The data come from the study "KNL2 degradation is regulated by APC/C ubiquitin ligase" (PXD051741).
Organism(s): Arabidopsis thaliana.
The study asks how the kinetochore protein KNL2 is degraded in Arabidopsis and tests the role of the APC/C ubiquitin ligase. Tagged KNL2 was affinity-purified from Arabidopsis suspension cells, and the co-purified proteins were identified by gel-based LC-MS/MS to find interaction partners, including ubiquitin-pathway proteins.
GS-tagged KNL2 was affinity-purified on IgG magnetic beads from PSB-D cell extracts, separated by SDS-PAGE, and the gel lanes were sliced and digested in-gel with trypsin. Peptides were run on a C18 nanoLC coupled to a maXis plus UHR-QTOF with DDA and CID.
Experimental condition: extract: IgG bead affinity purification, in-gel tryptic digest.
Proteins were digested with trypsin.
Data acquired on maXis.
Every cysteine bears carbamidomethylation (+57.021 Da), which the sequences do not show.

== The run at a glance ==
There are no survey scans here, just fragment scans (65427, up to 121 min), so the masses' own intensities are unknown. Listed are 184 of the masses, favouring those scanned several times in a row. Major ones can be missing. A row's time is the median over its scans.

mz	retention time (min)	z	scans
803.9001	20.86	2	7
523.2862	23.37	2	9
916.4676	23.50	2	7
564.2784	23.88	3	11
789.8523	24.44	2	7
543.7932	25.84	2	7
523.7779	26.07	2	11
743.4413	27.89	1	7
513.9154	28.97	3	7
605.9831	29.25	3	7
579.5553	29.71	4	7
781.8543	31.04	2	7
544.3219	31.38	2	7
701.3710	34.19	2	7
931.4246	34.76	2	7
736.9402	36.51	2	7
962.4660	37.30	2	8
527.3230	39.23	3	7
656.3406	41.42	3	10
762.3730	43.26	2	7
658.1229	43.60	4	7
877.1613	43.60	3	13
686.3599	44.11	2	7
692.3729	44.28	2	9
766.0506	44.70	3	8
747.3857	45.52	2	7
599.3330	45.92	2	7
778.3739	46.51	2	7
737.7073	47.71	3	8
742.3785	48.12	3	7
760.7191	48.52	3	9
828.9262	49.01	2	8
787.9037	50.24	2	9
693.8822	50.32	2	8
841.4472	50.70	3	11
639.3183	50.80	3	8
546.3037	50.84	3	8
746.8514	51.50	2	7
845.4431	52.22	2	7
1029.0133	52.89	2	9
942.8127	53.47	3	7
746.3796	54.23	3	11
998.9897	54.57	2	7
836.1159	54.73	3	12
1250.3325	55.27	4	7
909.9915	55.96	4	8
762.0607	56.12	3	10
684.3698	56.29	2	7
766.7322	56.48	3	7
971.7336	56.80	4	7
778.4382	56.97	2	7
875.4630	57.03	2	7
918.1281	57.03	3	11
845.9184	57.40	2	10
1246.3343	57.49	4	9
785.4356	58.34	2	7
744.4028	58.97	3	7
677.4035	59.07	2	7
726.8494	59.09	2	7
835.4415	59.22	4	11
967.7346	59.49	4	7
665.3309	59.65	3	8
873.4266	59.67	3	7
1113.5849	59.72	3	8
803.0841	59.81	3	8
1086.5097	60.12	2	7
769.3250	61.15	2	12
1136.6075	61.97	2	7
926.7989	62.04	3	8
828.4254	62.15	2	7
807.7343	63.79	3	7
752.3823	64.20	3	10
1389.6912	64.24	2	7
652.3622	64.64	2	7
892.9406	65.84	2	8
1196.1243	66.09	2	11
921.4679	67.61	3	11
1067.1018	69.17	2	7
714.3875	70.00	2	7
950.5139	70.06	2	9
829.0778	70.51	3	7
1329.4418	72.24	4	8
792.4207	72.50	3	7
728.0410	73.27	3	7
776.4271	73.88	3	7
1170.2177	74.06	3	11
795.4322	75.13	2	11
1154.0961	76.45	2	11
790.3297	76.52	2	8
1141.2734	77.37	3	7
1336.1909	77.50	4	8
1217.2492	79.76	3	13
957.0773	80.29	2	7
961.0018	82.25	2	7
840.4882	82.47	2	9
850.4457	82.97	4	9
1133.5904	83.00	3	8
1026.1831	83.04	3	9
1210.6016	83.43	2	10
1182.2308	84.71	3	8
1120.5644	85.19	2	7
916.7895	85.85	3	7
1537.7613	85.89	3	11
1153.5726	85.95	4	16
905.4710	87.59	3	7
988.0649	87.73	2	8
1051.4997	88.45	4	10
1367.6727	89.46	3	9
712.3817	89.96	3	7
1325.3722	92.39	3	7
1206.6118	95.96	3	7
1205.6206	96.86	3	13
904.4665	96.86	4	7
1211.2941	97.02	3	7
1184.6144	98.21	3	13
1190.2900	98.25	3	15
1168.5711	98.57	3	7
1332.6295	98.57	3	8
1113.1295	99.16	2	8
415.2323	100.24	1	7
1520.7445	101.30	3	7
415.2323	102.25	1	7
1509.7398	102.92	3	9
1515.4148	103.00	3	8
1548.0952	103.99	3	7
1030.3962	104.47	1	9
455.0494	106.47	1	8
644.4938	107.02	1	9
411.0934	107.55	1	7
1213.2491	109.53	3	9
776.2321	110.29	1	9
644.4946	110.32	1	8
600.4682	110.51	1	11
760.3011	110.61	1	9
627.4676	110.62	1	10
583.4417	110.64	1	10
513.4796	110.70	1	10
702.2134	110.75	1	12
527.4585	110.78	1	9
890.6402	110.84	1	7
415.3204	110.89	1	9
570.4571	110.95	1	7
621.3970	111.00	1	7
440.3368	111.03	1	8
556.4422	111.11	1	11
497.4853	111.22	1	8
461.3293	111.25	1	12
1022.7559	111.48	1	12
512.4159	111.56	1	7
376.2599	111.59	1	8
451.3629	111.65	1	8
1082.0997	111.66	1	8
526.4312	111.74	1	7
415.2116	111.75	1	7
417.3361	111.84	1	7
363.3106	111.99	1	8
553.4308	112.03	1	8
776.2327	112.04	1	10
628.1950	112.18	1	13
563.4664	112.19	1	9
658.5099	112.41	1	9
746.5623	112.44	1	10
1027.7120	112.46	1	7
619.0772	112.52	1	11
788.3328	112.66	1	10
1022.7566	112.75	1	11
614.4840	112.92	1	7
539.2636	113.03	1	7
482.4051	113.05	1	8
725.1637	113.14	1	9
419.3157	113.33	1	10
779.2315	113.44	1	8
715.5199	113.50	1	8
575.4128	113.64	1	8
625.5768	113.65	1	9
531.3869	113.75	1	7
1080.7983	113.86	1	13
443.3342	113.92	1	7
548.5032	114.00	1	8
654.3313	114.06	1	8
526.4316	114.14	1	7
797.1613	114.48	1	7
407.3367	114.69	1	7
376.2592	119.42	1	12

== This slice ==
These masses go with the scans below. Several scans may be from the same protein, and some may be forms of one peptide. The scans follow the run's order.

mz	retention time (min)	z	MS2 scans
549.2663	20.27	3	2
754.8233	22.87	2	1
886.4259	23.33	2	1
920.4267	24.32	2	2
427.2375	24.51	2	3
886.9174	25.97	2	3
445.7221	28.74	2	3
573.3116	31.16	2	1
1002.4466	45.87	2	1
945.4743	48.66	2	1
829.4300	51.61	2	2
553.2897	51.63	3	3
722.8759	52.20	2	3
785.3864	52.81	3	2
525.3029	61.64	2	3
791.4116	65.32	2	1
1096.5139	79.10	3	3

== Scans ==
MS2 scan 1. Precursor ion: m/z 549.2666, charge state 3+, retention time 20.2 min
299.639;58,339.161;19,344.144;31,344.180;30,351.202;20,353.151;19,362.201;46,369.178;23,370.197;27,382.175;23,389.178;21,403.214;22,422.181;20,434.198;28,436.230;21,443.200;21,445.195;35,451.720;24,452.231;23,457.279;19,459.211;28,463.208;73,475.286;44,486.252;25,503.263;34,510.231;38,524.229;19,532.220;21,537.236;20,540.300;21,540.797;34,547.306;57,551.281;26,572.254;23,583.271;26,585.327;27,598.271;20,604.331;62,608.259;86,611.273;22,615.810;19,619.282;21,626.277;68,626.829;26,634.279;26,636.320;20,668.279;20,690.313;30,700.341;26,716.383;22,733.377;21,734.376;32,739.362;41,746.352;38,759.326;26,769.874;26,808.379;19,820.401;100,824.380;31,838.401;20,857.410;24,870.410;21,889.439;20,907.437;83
Ion assignments:
- 362.201: y3 +SQK
- 475.286: y4 +L
- 604.331: y5 +E
- 733.377: y6 +E
- 820.401: y7 +S
- 907.437: y8 +S
- 463.208: b4
- 626.277: b5 +Y
- 739.362: b6 +L
- 457.279: y4-H2O
- 889.439: y8-H2O
- 344.144: b3-H2O
- 445.195: b4-H2O
- 608.259: b5-H2O
- 808.379: b7-H2O
- 598.271: a5
- 459.211: internal SEEL
Sequence: SHHTYLSSEELSQK
P(correct): 99%
Competing matches: nothing close
Source protein: DNA-directed RNA polymerase III subunit 1 (NRPC1, F4JXF9)

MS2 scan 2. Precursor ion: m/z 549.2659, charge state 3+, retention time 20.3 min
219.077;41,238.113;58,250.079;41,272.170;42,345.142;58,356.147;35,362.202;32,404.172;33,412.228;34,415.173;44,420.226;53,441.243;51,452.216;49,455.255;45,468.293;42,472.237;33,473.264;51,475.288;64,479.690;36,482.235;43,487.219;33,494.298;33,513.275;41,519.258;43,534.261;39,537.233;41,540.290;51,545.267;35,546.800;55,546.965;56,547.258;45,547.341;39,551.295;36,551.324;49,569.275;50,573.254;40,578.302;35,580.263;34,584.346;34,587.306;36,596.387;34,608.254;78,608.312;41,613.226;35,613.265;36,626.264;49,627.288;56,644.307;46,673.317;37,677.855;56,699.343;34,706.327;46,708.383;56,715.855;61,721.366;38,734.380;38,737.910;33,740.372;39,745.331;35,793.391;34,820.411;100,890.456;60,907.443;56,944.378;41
The same precursor as scan 1 and at about the same time. The peaks in common include scan 1's b5, y3, y4, y7 and y8.
Ion assignments:
- 362.202: y3 +SQK
- 475.288: y4 +L
- 820.411: y7 +SEE
- 907.443: y8 +S
- 626.264: b5
- 587.306: y5-NH3
- 608.254: b5-H2O
Sequence: SHHTYLSSEELSQK
P(correct): 90%
Competing matches: nothing close
Source protein: DNA-directed RNA polymerase III subunit 1 (NRPC1, F4JXF9)

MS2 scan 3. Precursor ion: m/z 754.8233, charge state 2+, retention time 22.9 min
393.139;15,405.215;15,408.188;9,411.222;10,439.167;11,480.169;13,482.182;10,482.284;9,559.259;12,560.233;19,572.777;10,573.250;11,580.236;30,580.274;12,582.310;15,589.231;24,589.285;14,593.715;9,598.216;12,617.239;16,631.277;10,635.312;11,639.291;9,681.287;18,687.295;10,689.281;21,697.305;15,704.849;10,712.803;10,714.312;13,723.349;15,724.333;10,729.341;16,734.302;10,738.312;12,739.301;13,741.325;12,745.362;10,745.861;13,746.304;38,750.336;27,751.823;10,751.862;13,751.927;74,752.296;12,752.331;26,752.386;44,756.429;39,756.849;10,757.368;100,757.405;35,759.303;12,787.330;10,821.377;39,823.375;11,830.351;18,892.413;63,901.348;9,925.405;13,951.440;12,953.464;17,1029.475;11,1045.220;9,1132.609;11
Ion assignments:
- 580.236: y4
- 750.336: y6 +AV
- 821.377: y7 +A
- 892.413: y8 +A
- 1029.475: y9 +H
- 697.305: y12 2+ +YNS
- 393.139: b3 +DYN
- 480.169: b4 +S
- 617.239: b5 +H
- 759.303: b7 +AA
- 830.351: b8 +A
- 746.304: precursor-NH3 2+
Sequence: DYNSHAAAVCMNR
P(correct): 99%
Competing matches: nothing close
Source protein: DNA-directed RNA polymerase III subunit 1 (NRPC1, F4JXF9)

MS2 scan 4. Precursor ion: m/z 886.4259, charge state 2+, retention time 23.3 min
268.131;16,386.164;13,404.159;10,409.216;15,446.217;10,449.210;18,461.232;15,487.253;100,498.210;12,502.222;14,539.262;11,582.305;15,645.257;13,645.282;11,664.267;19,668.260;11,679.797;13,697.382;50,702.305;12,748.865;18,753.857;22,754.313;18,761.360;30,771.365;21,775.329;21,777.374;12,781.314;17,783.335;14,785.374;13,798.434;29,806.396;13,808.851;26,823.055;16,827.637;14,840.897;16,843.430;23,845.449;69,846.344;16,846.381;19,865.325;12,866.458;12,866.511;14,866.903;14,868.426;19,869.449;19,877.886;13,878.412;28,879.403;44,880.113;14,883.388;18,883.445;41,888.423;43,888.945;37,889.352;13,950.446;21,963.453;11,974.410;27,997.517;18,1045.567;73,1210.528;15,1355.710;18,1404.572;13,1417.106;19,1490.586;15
Ion assignments:
- 487.253: y4
- 697.382: y6 +PL
- 798.434: y7 +T
- 997.517: y9 +AQ
- 748.865: y14 2+
- 775.329: b8
- 846.344: b9 +A
- 974.410: b10 +Q
- 386.164: b4-H2O
Sequence: TSSQNGAEAQTPLPQDK
P(correct): 90%
Competing matches: nothing close
Source protein: SWI/SNF complex subunit SWI3C (SWI3C, Q9XI07)

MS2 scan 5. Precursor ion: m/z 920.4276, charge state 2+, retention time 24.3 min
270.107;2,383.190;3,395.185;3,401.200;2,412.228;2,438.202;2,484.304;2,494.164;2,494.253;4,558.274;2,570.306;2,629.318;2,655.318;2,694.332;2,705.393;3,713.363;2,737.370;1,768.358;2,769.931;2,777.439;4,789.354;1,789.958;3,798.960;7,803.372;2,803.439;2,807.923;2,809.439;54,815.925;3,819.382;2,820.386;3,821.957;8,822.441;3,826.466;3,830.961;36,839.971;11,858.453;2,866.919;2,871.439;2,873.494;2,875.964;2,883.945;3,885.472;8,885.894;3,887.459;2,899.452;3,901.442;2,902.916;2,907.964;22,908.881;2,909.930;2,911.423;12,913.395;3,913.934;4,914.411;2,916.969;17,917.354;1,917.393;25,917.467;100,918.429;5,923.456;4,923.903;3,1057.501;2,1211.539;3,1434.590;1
Ion assignments:
- 412.228: y4
- 655.318: y6 +QD
- 911.423: y8 +QQ
- 1211.539: y11 +GEN
- 820.386: y15 2+
- 401.200: b4
- 629.318: b6 +LD
- 768.358: y14-NH3 2+
- 270.107: b3-H2O
- 383.190: b4-H2O
Sequence: EASLLDGENQQQDGAHK
P(correct): 90%
Competing matches: nothing close
Source protein: SWI/SNF complex subunit SWI3C (SWI3C, Q9XI07)

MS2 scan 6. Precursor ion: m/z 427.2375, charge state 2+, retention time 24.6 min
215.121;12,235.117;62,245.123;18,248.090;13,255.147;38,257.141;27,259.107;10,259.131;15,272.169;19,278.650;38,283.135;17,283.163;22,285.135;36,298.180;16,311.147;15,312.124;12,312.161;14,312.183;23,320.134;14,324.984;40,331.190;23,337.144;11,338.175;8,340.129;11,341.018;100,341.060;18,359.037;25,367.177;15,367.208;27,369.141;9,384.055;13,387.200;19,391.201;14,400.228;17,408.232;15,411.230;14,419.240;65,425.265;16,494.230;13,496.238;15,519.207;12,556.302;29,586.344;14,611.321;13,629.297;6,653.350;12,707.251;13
Ion assignments:
- 272.169: y2 +PR
- 419.240: y3 +F
- 556.302: y4 +H
- 278.650: y4 2+
- 653.350: y5 +P
- 298.180: b3 +SLP
- 255.147: y2-NH3
Sequence: SLPHFPR
P(correct): 40%
Competing matches: nothing close
Source protein: DNA-directed RNA polymerase III subunit 1 (NRPC1, F4JXF9), if the peptide is right

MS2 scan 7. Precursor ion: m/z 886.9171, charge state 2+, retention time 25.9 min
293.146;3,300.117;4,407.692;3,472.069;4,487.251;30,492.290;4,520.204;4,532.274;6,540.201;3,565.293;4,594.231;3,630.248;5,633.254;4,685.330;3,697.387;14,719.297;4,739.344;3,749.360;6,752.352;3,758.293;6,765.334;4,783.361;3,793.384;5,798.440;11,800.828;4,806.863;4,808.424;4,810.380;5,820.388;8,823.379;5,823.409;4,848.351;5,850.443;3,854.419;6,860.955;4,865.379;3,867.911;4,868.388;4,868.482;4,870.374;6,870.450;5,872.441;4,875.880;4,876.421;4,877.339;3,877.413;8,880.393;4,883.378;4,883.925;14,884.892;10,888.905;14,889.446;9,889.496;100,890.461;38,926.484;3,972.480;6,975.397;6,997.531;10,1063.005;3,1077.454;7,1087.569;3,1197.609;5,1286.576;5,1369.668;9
Compared with scan 4, the neutral mass is about 0.98 Da heavier. Shared peaks include that scan's y4, y6, y7 and y9. Shifted by that mass, divided by the ion's charge: scan 4's b10 to 975.397, y14 2+ to 749.360.
Ion assignments:
- 487.251: y4
- 697.387: y6 +PL
- 798.440: y7 +T
- 926.484: y8 +Q
- 997.531: y9 +A
- 1197.609: y11 +AE
- 1369.668: y13 +N[Deamidated]G
- 685.330: y13 2+
- 749.360: y14 2+ +Q
- 975.397: b10
- 1286.576: b13 +TPL
- 758.293: b8-H2O
Sequence: TSSQN[Deamidated]GAEAQTPLPQDK
P(correct): 95%
Competing matches: nothing close
Source protein: SWI/SNF complex subunit SWI3C (SWI3C, Q9XI07)

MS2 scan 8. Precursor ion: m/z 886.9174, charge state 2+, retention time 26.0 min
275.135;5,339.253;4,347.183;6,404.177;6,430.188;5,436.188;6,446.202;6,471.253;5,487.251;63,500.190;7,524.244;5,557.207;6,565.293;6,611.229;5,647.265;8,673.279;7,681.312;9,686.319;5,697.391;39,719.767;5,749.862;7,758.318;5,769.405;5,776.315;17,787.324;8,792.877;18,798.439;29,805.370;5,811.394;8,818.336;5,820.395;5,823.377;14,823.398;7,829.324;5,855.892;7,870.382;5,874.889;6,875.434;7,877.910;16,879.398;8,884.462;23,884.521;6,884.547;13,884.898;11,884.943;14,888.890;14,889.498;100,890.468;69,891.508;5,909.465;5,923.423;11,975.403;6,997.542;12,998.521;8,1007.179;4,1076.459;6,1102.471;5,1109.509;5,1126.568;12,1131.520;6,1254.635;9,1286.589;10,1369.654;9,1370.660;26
The same precursor as scan 7 and at about the same time. The peaks in common include scan 7's b10, b13, y4, y6, y7, y9 and y13.
Ion assignments:
- 487.251: y4
- 697.391: y6 +PL
- 798.439: y7 +T
- 997.542: y9 +AQ
- 1126.568: y10 +E
- 1254.635: y12 +GA
- 1369.654: y13 +N[Deamidated]
- 792.877: y15 2+ +SQ
- 404.177: b4
- 647.265: b7 +N[Deamidated]GA
- 776.315: b8 +E
- 975.403: b10 +AQ
- 1076.459: b11 +T
- 1286.589: b13 +PL
- 909.465: y8-NH3
- 829.324: b9-H2O
- 877.910: precursor-H2O 2+
Sequence: TSSQN[Deamidated]GAEAQTPLPQDK
P(correct): 99%
Competing matches: nothing close
Source protein: SWI/SNF complex subunit SWI3C (SWI3C, Q9XI07)

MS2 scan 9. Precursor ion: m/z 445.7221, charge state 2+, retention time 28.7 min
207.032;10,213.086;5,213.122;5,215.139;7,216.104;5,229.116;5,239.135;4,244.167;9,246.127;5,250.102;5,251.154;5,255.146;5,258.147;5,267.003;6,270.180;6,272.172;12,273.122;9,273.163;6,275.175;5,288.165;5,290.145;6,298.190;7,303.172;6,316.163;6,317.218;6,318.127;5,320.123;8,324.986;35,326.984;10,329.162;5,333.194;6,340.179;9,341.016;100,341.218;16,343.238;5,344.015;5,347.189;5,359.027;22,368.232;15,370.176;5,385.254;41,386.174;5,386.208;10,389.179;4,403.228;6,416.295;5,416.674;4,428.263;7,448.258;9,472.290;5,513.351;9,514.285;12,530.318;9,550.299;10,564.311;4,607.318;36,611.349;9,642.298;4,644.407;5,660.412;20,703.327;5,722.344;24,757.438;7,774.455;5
Ion assignments:
- 290.145: y2 +DR
- 403.228: y3 +I
- 550.299: y4 +F
- 607.318: y5 +G
- 722.344: y6 +D
- 273.122: y2-NH3
Sequence: APDGFIDR
P(correct): 99%
Competing matches: nothing close
Source protein: DNA-directed RNA polymerase III subunit 1 (NRPC1, F4JXF9)

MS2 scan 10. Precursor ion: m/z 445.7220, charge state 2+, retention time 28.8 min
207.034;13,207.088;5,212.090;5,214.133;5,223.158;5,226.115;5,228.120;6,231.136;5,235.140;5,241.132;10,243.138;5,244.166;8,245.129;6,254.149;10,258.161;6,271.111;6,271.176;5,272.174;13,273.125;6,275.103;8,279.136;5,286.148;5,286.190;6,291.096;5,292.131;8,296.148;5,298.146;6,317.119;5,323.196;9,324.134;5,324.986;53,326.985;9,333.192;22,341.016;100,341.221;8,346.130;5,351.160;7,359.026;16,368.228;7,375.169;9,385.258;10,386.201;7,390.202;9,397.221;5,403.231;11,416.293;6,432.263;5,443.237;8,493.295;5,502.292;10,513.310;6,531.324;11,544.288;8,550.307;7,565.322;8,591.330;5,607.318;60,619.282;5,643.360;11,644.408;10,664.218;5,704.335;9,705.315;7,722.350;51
Same precursor as scan 9 and at about the same time. Shared peaks include scan 9's y3, y4, y5 and y6.
Ion assignments:
- 403.231: y3 +IDR
- 550.307: y4 +F
- 607.318: y5 +G
- 722.350: y6 +D
- 273.125: y2-NH3
- 386.201: y3-NH3
- 704.335: y6-H2O
- 705.315: y6-NH3
Sequence: APDGFIDR
P(correct): 99%
Competing matches: nothing close
Source protein: DNA-directed RNA polymerase III subunit 1 (NRPC1, F4JXF9)

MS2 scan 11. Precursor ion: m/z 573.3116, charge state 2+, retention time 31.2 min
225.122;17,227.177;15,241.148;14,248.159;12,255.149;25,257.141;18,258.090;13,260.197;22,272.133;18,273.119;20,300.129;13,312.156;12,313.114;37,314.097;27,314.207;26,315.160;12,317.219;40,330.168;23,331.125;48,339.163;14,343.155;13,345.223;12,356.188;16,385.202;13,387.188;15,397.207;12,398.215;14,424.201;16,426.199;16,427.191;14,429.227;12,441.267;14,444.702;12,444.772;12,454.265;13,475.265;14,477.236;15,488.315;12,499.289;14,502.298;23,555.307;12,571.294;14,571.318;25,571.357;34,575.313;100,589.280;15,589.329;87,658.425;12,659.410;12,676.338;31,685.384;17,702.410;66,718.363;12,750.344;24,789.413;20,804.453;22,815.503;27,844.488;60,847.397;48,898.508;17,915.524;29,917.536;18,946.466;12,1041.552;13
Ion assignments:
- 317.219: y3 +LGK
- 502.298: y5 +GQ
- 589.329: y6 +S
- 702.410: y7 +I
- 815.503: y8 +L
- 331.125: b3 +NSE
- 571.318: y6-H2O
- 685.384: y7-NH3
- 313.114: b3-H2O
- 314.097: b3-NH3
- 426.199: b4-H2O
- 273.119: internal SGQ
- 312.156: internal SEL-H2O
- 314.207: internal LIS
- 330.168: internal SEL
Sequence: NSELISGQLGK
P(correct): 99%
Competing matches: nothing close
Source protein: DNA-directed RNA polymerase III subunit 1 (NRPC1, F4JXF9)

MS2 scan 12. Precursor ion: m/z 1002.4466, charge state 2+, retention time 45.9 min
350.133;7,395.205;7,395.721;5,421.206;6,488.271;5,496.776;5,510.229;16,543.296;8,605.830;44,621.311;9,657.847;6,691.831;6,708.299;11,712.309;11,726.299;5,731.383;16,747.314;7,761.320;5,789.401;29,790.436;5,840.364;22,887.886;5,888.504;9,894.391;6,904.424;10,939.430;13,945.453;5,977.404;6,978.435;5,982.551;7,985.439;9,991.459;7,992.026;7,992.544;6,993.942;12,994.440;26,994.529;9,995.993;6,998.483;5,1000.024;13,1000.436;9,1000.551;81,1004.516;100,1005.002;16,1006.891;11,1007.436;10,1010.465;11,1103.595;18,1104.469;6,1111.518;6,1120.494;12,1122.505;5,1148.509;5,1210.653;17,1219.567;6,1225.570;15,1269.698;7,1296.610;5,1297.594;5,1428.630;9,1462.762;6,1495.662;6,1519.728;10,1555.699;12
Ion assignments:
- 395.205: y3 +GYR
- 510.229: y4 +N[Deamidated]
- 712.309: y6 +AM
- 840.364: y7 +Q
- 939.430: y8 +V
- 1010.465: y9 +A
- 1111.518: y10 +T
- 1225.570: y11 +N
- 1296.610: y12 +A
- 1555.699: y14 +QM
- 350.133: b3 +YAD
- 708.299: b6 +VQM
- 994.440: b9 +ANT
- 761.320: b7-H2O
- 977.404: b9-NH3
- 993.942: precursor-NH3 2+
Sequence: YADVQMANTAVQAMN[Deamidated]GYR
P(correct): 98%
Competing matches: nothing close
Source protein: Splicing factor-like protein 1 (SF1, Q9LU44)

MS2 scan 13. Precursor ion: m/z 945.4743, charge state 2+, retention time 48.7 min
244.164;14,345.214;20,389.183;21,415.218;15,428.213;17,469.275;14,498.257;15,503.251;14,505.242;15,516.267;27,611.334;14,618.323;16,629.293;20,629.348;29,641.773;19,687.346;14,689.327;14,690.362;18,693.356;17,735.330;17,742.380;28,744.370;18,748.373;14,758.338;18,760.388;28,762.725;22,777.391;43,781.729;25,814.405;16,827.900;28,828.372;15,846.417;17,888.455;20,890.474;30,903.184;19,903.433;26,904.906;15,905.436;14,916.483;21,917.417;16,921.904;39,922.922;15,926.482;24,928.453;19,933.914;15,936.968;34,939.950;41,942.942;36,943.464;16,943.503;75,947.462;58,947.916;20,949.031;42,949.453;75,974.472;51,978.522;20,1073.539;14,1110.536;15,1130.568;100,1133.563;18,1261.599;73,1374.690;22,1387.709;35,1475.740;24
Ion assignments:
- 244.164: y2 +PK
- 345.214: y3 +T
- 505.242: y4 +C
- 618.323: y5 +L
- 846.417: y7 +NN
- 974.472: y8 +Q
- 1073.539: y9 +V
- 1130.568: y10 +G
- 1261.599: y11 +M
- 1374.690: y12 +L
- 1475.740: y13 +T
- 415.218: b4
- 516.267: b5 +T
- 629.348: b6 +L
- 760.388: b7 +M
- 916.483: b9 +GV
- 498.257: b5-H2O
- 611.334: b6-H2O
- 742.380: b7-H2O
- 936.968: precursor-NH3 2+
Sequence: TEAITLMGVQNNLCTPK
P(correct): 99%
Competing matches: nothing close
Source protein: DNA-directed RNA polymerase III subunit 1 (NRPC1, F4JXF9)

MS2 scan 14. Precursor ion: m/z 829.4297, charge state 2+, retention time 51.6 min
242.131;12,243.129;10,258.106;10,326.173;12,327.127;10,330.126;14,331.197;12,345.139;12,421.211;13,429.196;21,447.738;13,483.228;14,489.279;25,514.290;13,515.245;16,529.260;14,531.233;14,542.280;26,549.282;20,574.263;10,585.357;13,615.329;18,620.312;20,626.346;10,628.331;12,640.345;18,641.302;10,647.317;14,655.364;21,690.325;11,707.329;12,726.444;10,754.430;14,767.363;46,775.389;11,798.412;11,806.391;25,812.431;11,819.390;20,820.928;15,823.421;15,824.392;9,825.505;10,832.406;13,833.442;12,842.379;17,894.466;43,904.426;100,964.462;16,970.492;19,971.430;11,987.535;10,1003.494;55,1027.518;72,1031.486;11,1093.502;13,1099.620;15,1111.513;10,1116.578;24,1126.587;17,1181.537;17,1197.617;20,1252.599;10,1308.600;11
Ion assignments:
- 489.279: y4
- 767.363: y6 +YD
- 904.426: y7 +H
- 1003.494: y8 +V
- 1116.578: y9 +L
- 615.329: y10 2+ +L
- 429.196: b4
- 542.280: b5 +L
- 655.364: b6 +L
- 754.430: b7 +V
Sequence: ALEDLLVHYDNTVR
P(correct): 90%
Competing matches: nothing close
Source protein: DNA-directed RNA polymerase III subunit 1 (NRPC1, F4JXF9)
Further peaks fit a co-eluting peptide: ISGAEAVGFFQGSGLSK/2 at m/z 827.93, with b6 529.260, b7 628.331, y9 970.492, y10 1027.518, y11 1126.587, y12 1197.617

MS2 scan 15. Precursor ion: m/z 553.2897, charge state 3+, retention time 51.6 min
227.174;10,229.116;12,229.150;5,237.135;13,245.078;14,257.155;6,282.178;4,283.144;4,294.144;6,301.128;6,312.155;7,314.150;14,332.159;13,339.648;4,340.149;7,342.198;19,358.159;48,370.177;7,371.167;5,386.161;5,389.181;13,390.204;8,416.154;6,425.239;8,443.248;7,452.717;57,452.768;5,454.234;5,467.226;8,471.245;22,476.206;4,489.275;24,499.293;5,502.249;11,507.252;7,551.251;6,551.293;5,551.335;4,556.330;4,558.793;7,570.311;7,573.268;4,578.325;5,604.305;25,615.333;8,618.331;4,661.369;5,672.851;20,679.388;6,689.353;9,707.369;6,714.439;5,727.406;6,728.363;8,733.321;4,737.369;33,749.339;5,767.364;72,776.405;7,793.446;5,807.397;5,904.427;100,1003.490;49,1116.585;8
Same neutral mass as scan 14, in a different charge state and at about the same time. Recurring here: that scan's y4, y6, y7, y8, y9 and y10 2+.
Ion assignments:
- 489.275: y4
- 604.305: y5 +D
- 767.364: y6 +Y
- 904.427: y7 +H
- 452.717: y7 2+
- 1003.490: y8 +V
- 502.249: y8 2+
- 1116.585: y9 +L
- 558.793: y9 2+
- 615.333: y10 2+ +L
- 672.851: y11 2+ +D
- 737.369: y12 2+ +E
- 294.144: y5-NH3 2+
- 728.363: y12-H2O 2+
- 227.174: internal LL
- 229.116: internal DL
- 237.135: internal VH
- 245.078: internal ED
- 301.128: internal HY
- 340.149: internal LED-H2O
- 358.159: internal LED
- 416.154: internal HYD
- 471.245: internal LEDL
Sequence: ALEDLLVHYDNTVR
P(correct): 99%
Competing matches: nothing close
Source protein: DNA-directed RNA polymerase III subunit 1 (NRPC1, F4JXF9)

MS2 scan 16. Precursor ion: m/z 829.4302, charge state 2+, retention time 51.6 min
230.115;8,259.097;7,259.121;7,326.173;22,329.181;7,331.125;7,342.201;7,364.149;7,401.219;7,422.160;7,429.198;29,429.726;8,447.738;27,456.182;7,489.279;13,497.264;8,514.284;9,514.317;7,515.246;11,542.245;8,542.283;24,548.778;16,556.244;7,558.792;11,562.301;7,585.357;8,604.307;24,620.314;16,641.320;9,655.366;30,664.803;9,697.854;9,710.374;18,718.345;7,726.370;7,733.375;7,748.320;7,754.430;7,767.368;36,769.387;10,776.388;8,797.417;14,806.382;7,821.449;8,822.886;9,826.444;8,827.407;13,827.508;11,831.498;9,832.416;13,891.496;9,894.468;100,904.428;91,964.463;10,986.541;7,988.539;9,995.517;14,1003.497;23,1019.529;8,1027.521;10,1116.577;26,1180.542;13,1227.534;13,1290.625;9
Same precursor as scan 14 and at about the same time. Shared peaks include that scan's b5, b6, b7, y4, y6, y7, y8 and y9.
Ion assignments:
- 489.279: y4
- 604.307: y5 +D
- 767.368: y6 +Y
- 904.428: y7 +H
- 1003.497: y8 +V
- 1116.577: y9 +L
- 558.792: y9 2+
- 429.198: b4
- 542.283: b5 +L
- 655.366: b6 +L
- 754.430: b7 +V
- 891.496: b8 +H
- 733.375: b13-H2O 2+
- 514.284: a5
- 331.125: internal DNT
- 342.201: internal DLL
Sequence: ALEDLLVHYDNTVR
P(correct): 99%
Competing matches: nothing close
Source protein: DNA-directed RNA polymerase III subunit 1 (NRPC1, F4JXF9)

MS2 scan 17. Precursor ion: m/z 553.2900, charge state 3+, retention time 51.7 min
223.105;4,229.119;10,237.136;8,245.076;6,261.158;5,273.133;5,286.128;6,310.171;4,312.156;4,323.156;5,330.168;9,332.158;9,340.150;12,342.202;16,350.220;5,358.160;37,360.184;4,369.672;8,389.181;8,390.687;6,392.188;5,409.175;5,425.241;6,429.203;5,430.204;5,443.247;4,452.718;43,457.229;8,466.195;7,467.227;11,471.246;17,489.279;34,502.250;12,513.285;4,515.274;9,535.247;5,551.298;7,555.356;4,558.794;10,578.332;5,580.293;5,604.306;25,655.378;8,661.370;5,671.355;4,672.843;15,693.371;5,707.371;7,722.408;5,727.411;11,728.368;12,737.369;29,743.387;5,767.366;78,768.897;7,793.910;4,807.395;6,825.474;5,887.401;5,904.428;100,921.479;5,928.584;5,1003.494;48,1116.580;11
Same precursor as scan 15 and at about the same time. Shared peaks include that scan's y7, y7 2+, y8, y8 2+, y9, y9 2+, y11 2+ and y12 2+.
Ion assignments:
- 489.279: y4
- 604.306: y5 +D
- 767.366: y6 +Y
- 904.428: y7 +H
- 452.718: y7 2+
- 1003.494: y8 +V
- 502.250: y8 2+
- 1116.580: y9 +L
- 558.794: y9 2+
- 672.843: y11 2+ +DL
- 737.369: y12 2+ +E
- 793.910: y13 2+ +L
- 429.203: b4
- 887.401: y7-NH3
- 728.368: y12-H2O 2+
- 229.119: internal DL
- 237.136: internal VH
- 245.076: internal ED
- 340.150: internal LED-H2O
- 342.202: internal DLL
- 350.220: internal LVH
- 358.160: internal LED
- 471.246: internal LEDL
- 513.285: internal LVHY
Sequence: ALEDLLVHYDNTVR
P(correct): 99%
Competing matches: nothing close
Source protein: DNA-directed RNA polymerase III subunit 1 (NRPC1, F4JXF9)

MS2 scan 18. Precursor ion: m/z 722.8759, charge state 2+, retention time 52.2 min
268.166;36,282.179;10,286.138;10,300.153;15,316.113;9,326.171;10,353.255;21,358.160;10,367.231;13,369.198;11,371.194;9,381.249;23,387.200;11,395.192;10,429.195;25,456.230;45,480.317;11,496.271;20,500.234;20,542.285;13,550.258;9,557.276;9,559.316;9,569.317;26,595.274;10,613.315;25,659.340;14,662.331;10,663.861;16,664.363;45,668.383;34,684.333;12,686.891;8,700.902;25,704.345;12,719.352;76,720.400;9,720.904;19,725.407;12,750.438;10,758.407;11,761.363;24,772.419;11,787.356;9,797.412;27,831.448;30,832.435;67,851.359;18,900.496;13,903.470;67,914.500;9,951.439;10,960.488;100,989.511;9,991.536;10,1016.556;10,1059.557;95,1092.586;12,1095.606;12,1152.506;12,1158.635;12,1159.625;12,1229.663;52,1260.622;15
Ion assignments:
- 662.331: y5
- 719.352: y6 +G
- 832.435: y7 +I
- 903.470: y8 +A
- 1016.556: y9 +L
- 1260.622: y11 +DE
- 300.153: b3 +IAD
- 429.195: b4 +E
- 542.285: b5 +L
- 613.315: b6 +A
- 316.113: internal ADE
- 358.160: internal DEL
Sequence: IADELAIGCIVDR
P(correct): 99%
Competing matches: nothing close
Source protein: DNA-directed RNA polymerase III subunit 1 (NRPC1, F4JXF9)

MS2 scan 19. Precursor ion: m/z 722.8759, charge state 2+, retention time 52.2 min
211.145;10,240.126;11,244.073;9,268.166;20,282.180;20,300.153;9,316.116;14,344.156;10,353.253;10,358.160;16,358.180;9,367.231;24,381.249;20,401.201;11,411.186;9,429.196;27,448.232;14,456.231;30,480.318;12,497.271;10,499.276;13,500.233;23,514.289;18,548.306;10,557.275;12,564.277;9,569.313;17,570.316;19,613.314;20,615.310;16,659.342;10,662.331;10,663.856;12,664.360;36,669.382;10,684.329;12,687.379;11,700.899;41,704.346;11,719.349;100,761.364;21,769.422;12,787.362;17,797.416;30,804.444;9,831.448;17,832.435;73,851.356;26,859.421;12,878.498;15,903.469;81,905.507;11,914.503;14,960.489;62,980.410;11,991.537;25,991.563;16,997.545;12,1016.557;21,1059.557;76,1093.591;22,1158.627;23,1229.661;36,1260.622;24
Same precursor as scan 18 and at about the same time. Recurring here: scan 18's b4, b6, y5, y6, y7, y8, y9 and y11.
Ion assignments:
- 662.331: y5
- 719.349: y6 +G
- 832.435: y7 +I
- 903.469: y8 +A
- 1016.557: y9 +L
- 1260.622: y11 +DE
- 300.153: b3 +IAD
- 429.196: b4 +E
- 613.314: b6 +LA
- 411.186: b4-H2O
- 401.201: a4
- 358.160: internal DEL
Sequence: IADELAIGCIVDR
P(correct): 99%
Competing matches: nothing close
Source protein: DNA-directed RNA polymerase III subunit 1 (NRPC1, F4JXF9)

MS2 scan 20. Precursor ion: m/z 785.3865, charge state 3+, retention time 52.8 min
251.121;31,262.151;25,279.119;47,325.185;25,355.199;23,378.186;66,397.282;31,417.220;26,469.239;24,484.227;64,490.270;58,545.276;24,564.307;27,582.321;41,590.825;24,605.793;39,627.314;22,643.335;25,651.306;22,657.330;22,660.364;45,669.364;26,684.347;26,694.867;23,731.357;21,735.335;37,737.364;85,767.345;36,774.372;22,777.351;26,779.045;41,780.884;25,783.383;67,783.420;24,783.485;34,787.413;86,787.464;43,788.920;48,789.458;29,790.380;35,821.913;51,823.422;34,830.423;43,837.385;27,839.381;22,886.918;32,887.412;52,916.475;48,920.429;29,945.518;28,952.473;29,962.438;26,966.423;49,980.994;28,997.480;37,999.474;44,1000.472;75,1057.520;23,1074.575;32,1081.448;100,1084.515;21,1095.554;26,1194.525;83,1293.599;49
Ion assignments:
- 484.227: y4
- 684.347: y6 +TV
- 997.480: y9 +GQQ
- 886.918: y16 2+
- 1000.472: y18 2+ +NI
- 737.364: y20 3+ +PI
- 355.199: b4
- 469.239: b5 +N
- 582.321: b6 +I
- 669.364: b7 +S
- 564.307: b6-H2O
- 887.412: y16 2+ isotope
Sequence: GSPINISQMVACVGQQTVN[Deamidated]GHR
P(correct): 65%
Competing matches: nothing close
Source protein: DNA-directed RNA polymerase III subunit 1 (NRPC1, F4JXF9), if the peptide is right

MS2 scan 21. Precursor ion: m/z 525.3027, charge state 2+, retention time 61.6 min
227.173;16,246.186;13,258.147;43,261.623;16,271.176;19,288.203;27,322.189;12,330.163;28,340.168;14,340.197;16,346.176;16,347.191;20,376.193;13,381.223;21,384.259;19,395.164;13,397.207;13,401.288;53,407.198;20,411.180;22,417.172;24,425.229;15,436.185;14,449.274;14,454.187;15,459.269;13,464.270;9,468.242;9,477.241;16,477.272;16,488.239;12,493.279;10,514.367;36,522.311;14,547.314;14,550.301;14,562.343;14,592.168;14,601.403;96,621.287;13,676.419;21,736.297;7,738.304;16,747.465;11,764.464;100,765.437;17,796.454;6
Ion assignments:
- 288.203: y2 +LR
- 401.288: y3 +L
- 514.367: y4 +I
- 601.403: y5 +S
- 764.464: y6 +Y
- 271.176: y2-NH3
- 384.259: y3-NH3
- 258.147: a3
- 227.173: internal IL
- 477.272: internal LYSI
Sequence: DGLYSILLR
P(correct): 90%
Competing matches: nothing close
Source protein: DNA-directed RNA polymerase III subunit 1 (NRPC1, F4JXF9)

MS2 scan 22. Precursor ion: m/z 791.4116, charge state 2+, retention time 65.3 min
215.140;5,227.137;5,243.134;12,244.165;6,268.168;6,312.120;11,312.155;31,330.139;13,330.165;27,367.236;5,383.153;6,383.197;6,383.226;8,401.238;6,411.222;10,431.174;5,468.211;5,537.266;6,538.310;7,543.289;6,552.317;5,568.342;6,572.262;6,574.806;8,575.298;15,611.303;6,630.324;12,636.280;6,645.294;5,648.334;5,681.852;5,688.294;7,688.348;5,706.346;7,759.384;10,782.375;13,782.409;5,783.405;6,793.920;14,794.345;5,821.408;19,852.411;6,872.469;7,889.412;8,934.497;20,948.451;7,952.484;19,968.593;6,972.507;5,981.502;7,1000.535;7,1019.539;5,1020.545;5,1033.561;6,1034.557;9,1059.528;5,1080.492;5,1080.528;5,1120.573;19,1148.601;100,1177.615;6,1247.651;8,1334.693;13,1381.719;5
Ion assignments:
- 821.408: y7
- 934.497: y8 +L
- 1033.561: y9 +V
- 1120.573: y10 +S
- 1381.719: y12 +NF
- 648.334: b6
- 630.324: b6-H2O
- 1059.528: b10-NH3
- 782.409: precursor-H2O 2+
Sequence: SINFSVLSDLEVMK
P(correct): 90%
Competing matches: nothing close
Source protein: DNA-directed RNA polymerase III subunit 1 (NRPC1, F4JXF9)

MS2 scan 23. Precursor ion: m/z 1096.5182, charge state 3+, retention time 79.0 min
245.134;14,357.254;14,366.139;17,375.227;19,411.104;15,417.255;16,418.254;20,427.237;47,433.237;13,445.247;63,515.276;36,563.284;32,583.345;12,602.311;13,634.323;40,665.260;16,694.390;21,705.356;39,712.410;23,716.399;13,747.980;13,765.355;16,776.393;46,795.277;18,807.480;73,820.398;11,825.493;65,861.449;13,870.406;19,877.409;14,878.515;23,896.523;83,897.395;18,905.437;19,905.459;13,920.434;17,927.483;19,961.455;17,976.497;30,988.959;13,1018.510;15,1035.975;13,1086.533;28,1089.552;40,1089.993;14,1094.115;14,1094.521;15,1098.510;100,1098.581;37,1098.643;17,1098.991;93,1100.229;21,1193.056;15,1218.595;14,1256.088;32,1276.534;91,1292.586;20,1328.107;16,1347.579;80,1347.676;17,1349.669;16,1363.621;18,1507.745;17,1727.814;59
Ion assignments:
- 375.227: y3 +VEK
- 563.284: y5 +GM
- 634.323: y6 +A
- 705.356: y7 +A
- 776.393: y8 +A
- 905.437: y9 +E
- 1018.510: y10 +L
- 1089.552: y11 +A
- 1218.595: y12 +E
Sequence: YDPSENEDLHVLVEAETQEALEAAAGMVEK
P(correct): 90%
Competing matches: nothing close
Source protein: Splicing factor-like protein 1 (SF1, Q9LU44)

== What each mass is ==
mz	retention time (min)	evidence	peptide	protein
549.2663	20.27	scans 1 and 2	SHHTYLSSEELSQK	NRPC1
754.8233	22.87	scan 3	DYNSHAAAVCMNR	NRPC1
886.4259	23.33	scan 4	TSSQNGAEAQTPLPQDK	SWI3C
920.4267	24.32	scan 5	EASLLDGENQQQDGAHK	SWI3C
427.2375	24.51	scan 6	SLPHFPR (only a guess)	NRPC1, if the peptide is right
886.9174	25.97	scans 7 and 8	TSSQN[Deamidated]GAEAQTPLPQDK	SWI3C
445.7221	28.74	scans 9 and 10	APDGFIDR	NRPC1
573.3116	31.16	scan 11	NSELISGQLGK	NRPC1
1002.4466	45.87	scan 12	YADVQMANTAVQAMN[Deamidated]GYR	SF1
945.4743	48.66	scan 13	TEAITLMGVQNNLCTPK	NRPC1
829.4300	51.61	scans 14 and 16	ALEDLLVHYDNTVR	NRPC1
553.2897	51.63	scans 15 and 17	ALEDLLVHYDNTVR	NRPC1
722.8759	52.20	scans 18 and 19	IADELAIGCIVDR	NRPC1
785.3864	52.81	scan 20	GSPINISQMVACVGQQTVN[Deamidated]GHR (uncertain)	NRPC1, if the peptide is right
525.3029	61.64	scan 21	DGLYSILLR	NRPC1
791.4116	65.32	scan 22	SINFSVLSDLEVMK	NRPC1
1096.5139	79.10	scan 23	YDPSENEDLHVLVEAETQEALEAAAGMVEK	SF1

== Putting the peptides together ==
- Scans 1, 2, 3, 9, 10, 11, 13, 14, 15, 16, 17, 18, 19, 21 and 22: 9 peptides of DNA-directed RNA polymerase III subunit 1 (NRPC1, F4JXF9). These scans cover residues 25-38, 440-452, 517-533, 643-653, 662-683, 810-817, 879-892 and 938-951 of its 1376 residues. Scans 6 and 20 may belong here too.
- Scans 4, 5, 7 and 8: 2 peptides of SWI/SNF complex subunit SWI3C (SWI3C, Q9XI07). These scans cover residues 545-578 of its 807 residues.
- Scans 12 and 23: 2 peptides of Splicing factor-like protein 1 (SF1, Q9LU44). These scans cover residues 301-330 and 528-545 of its 804 residues.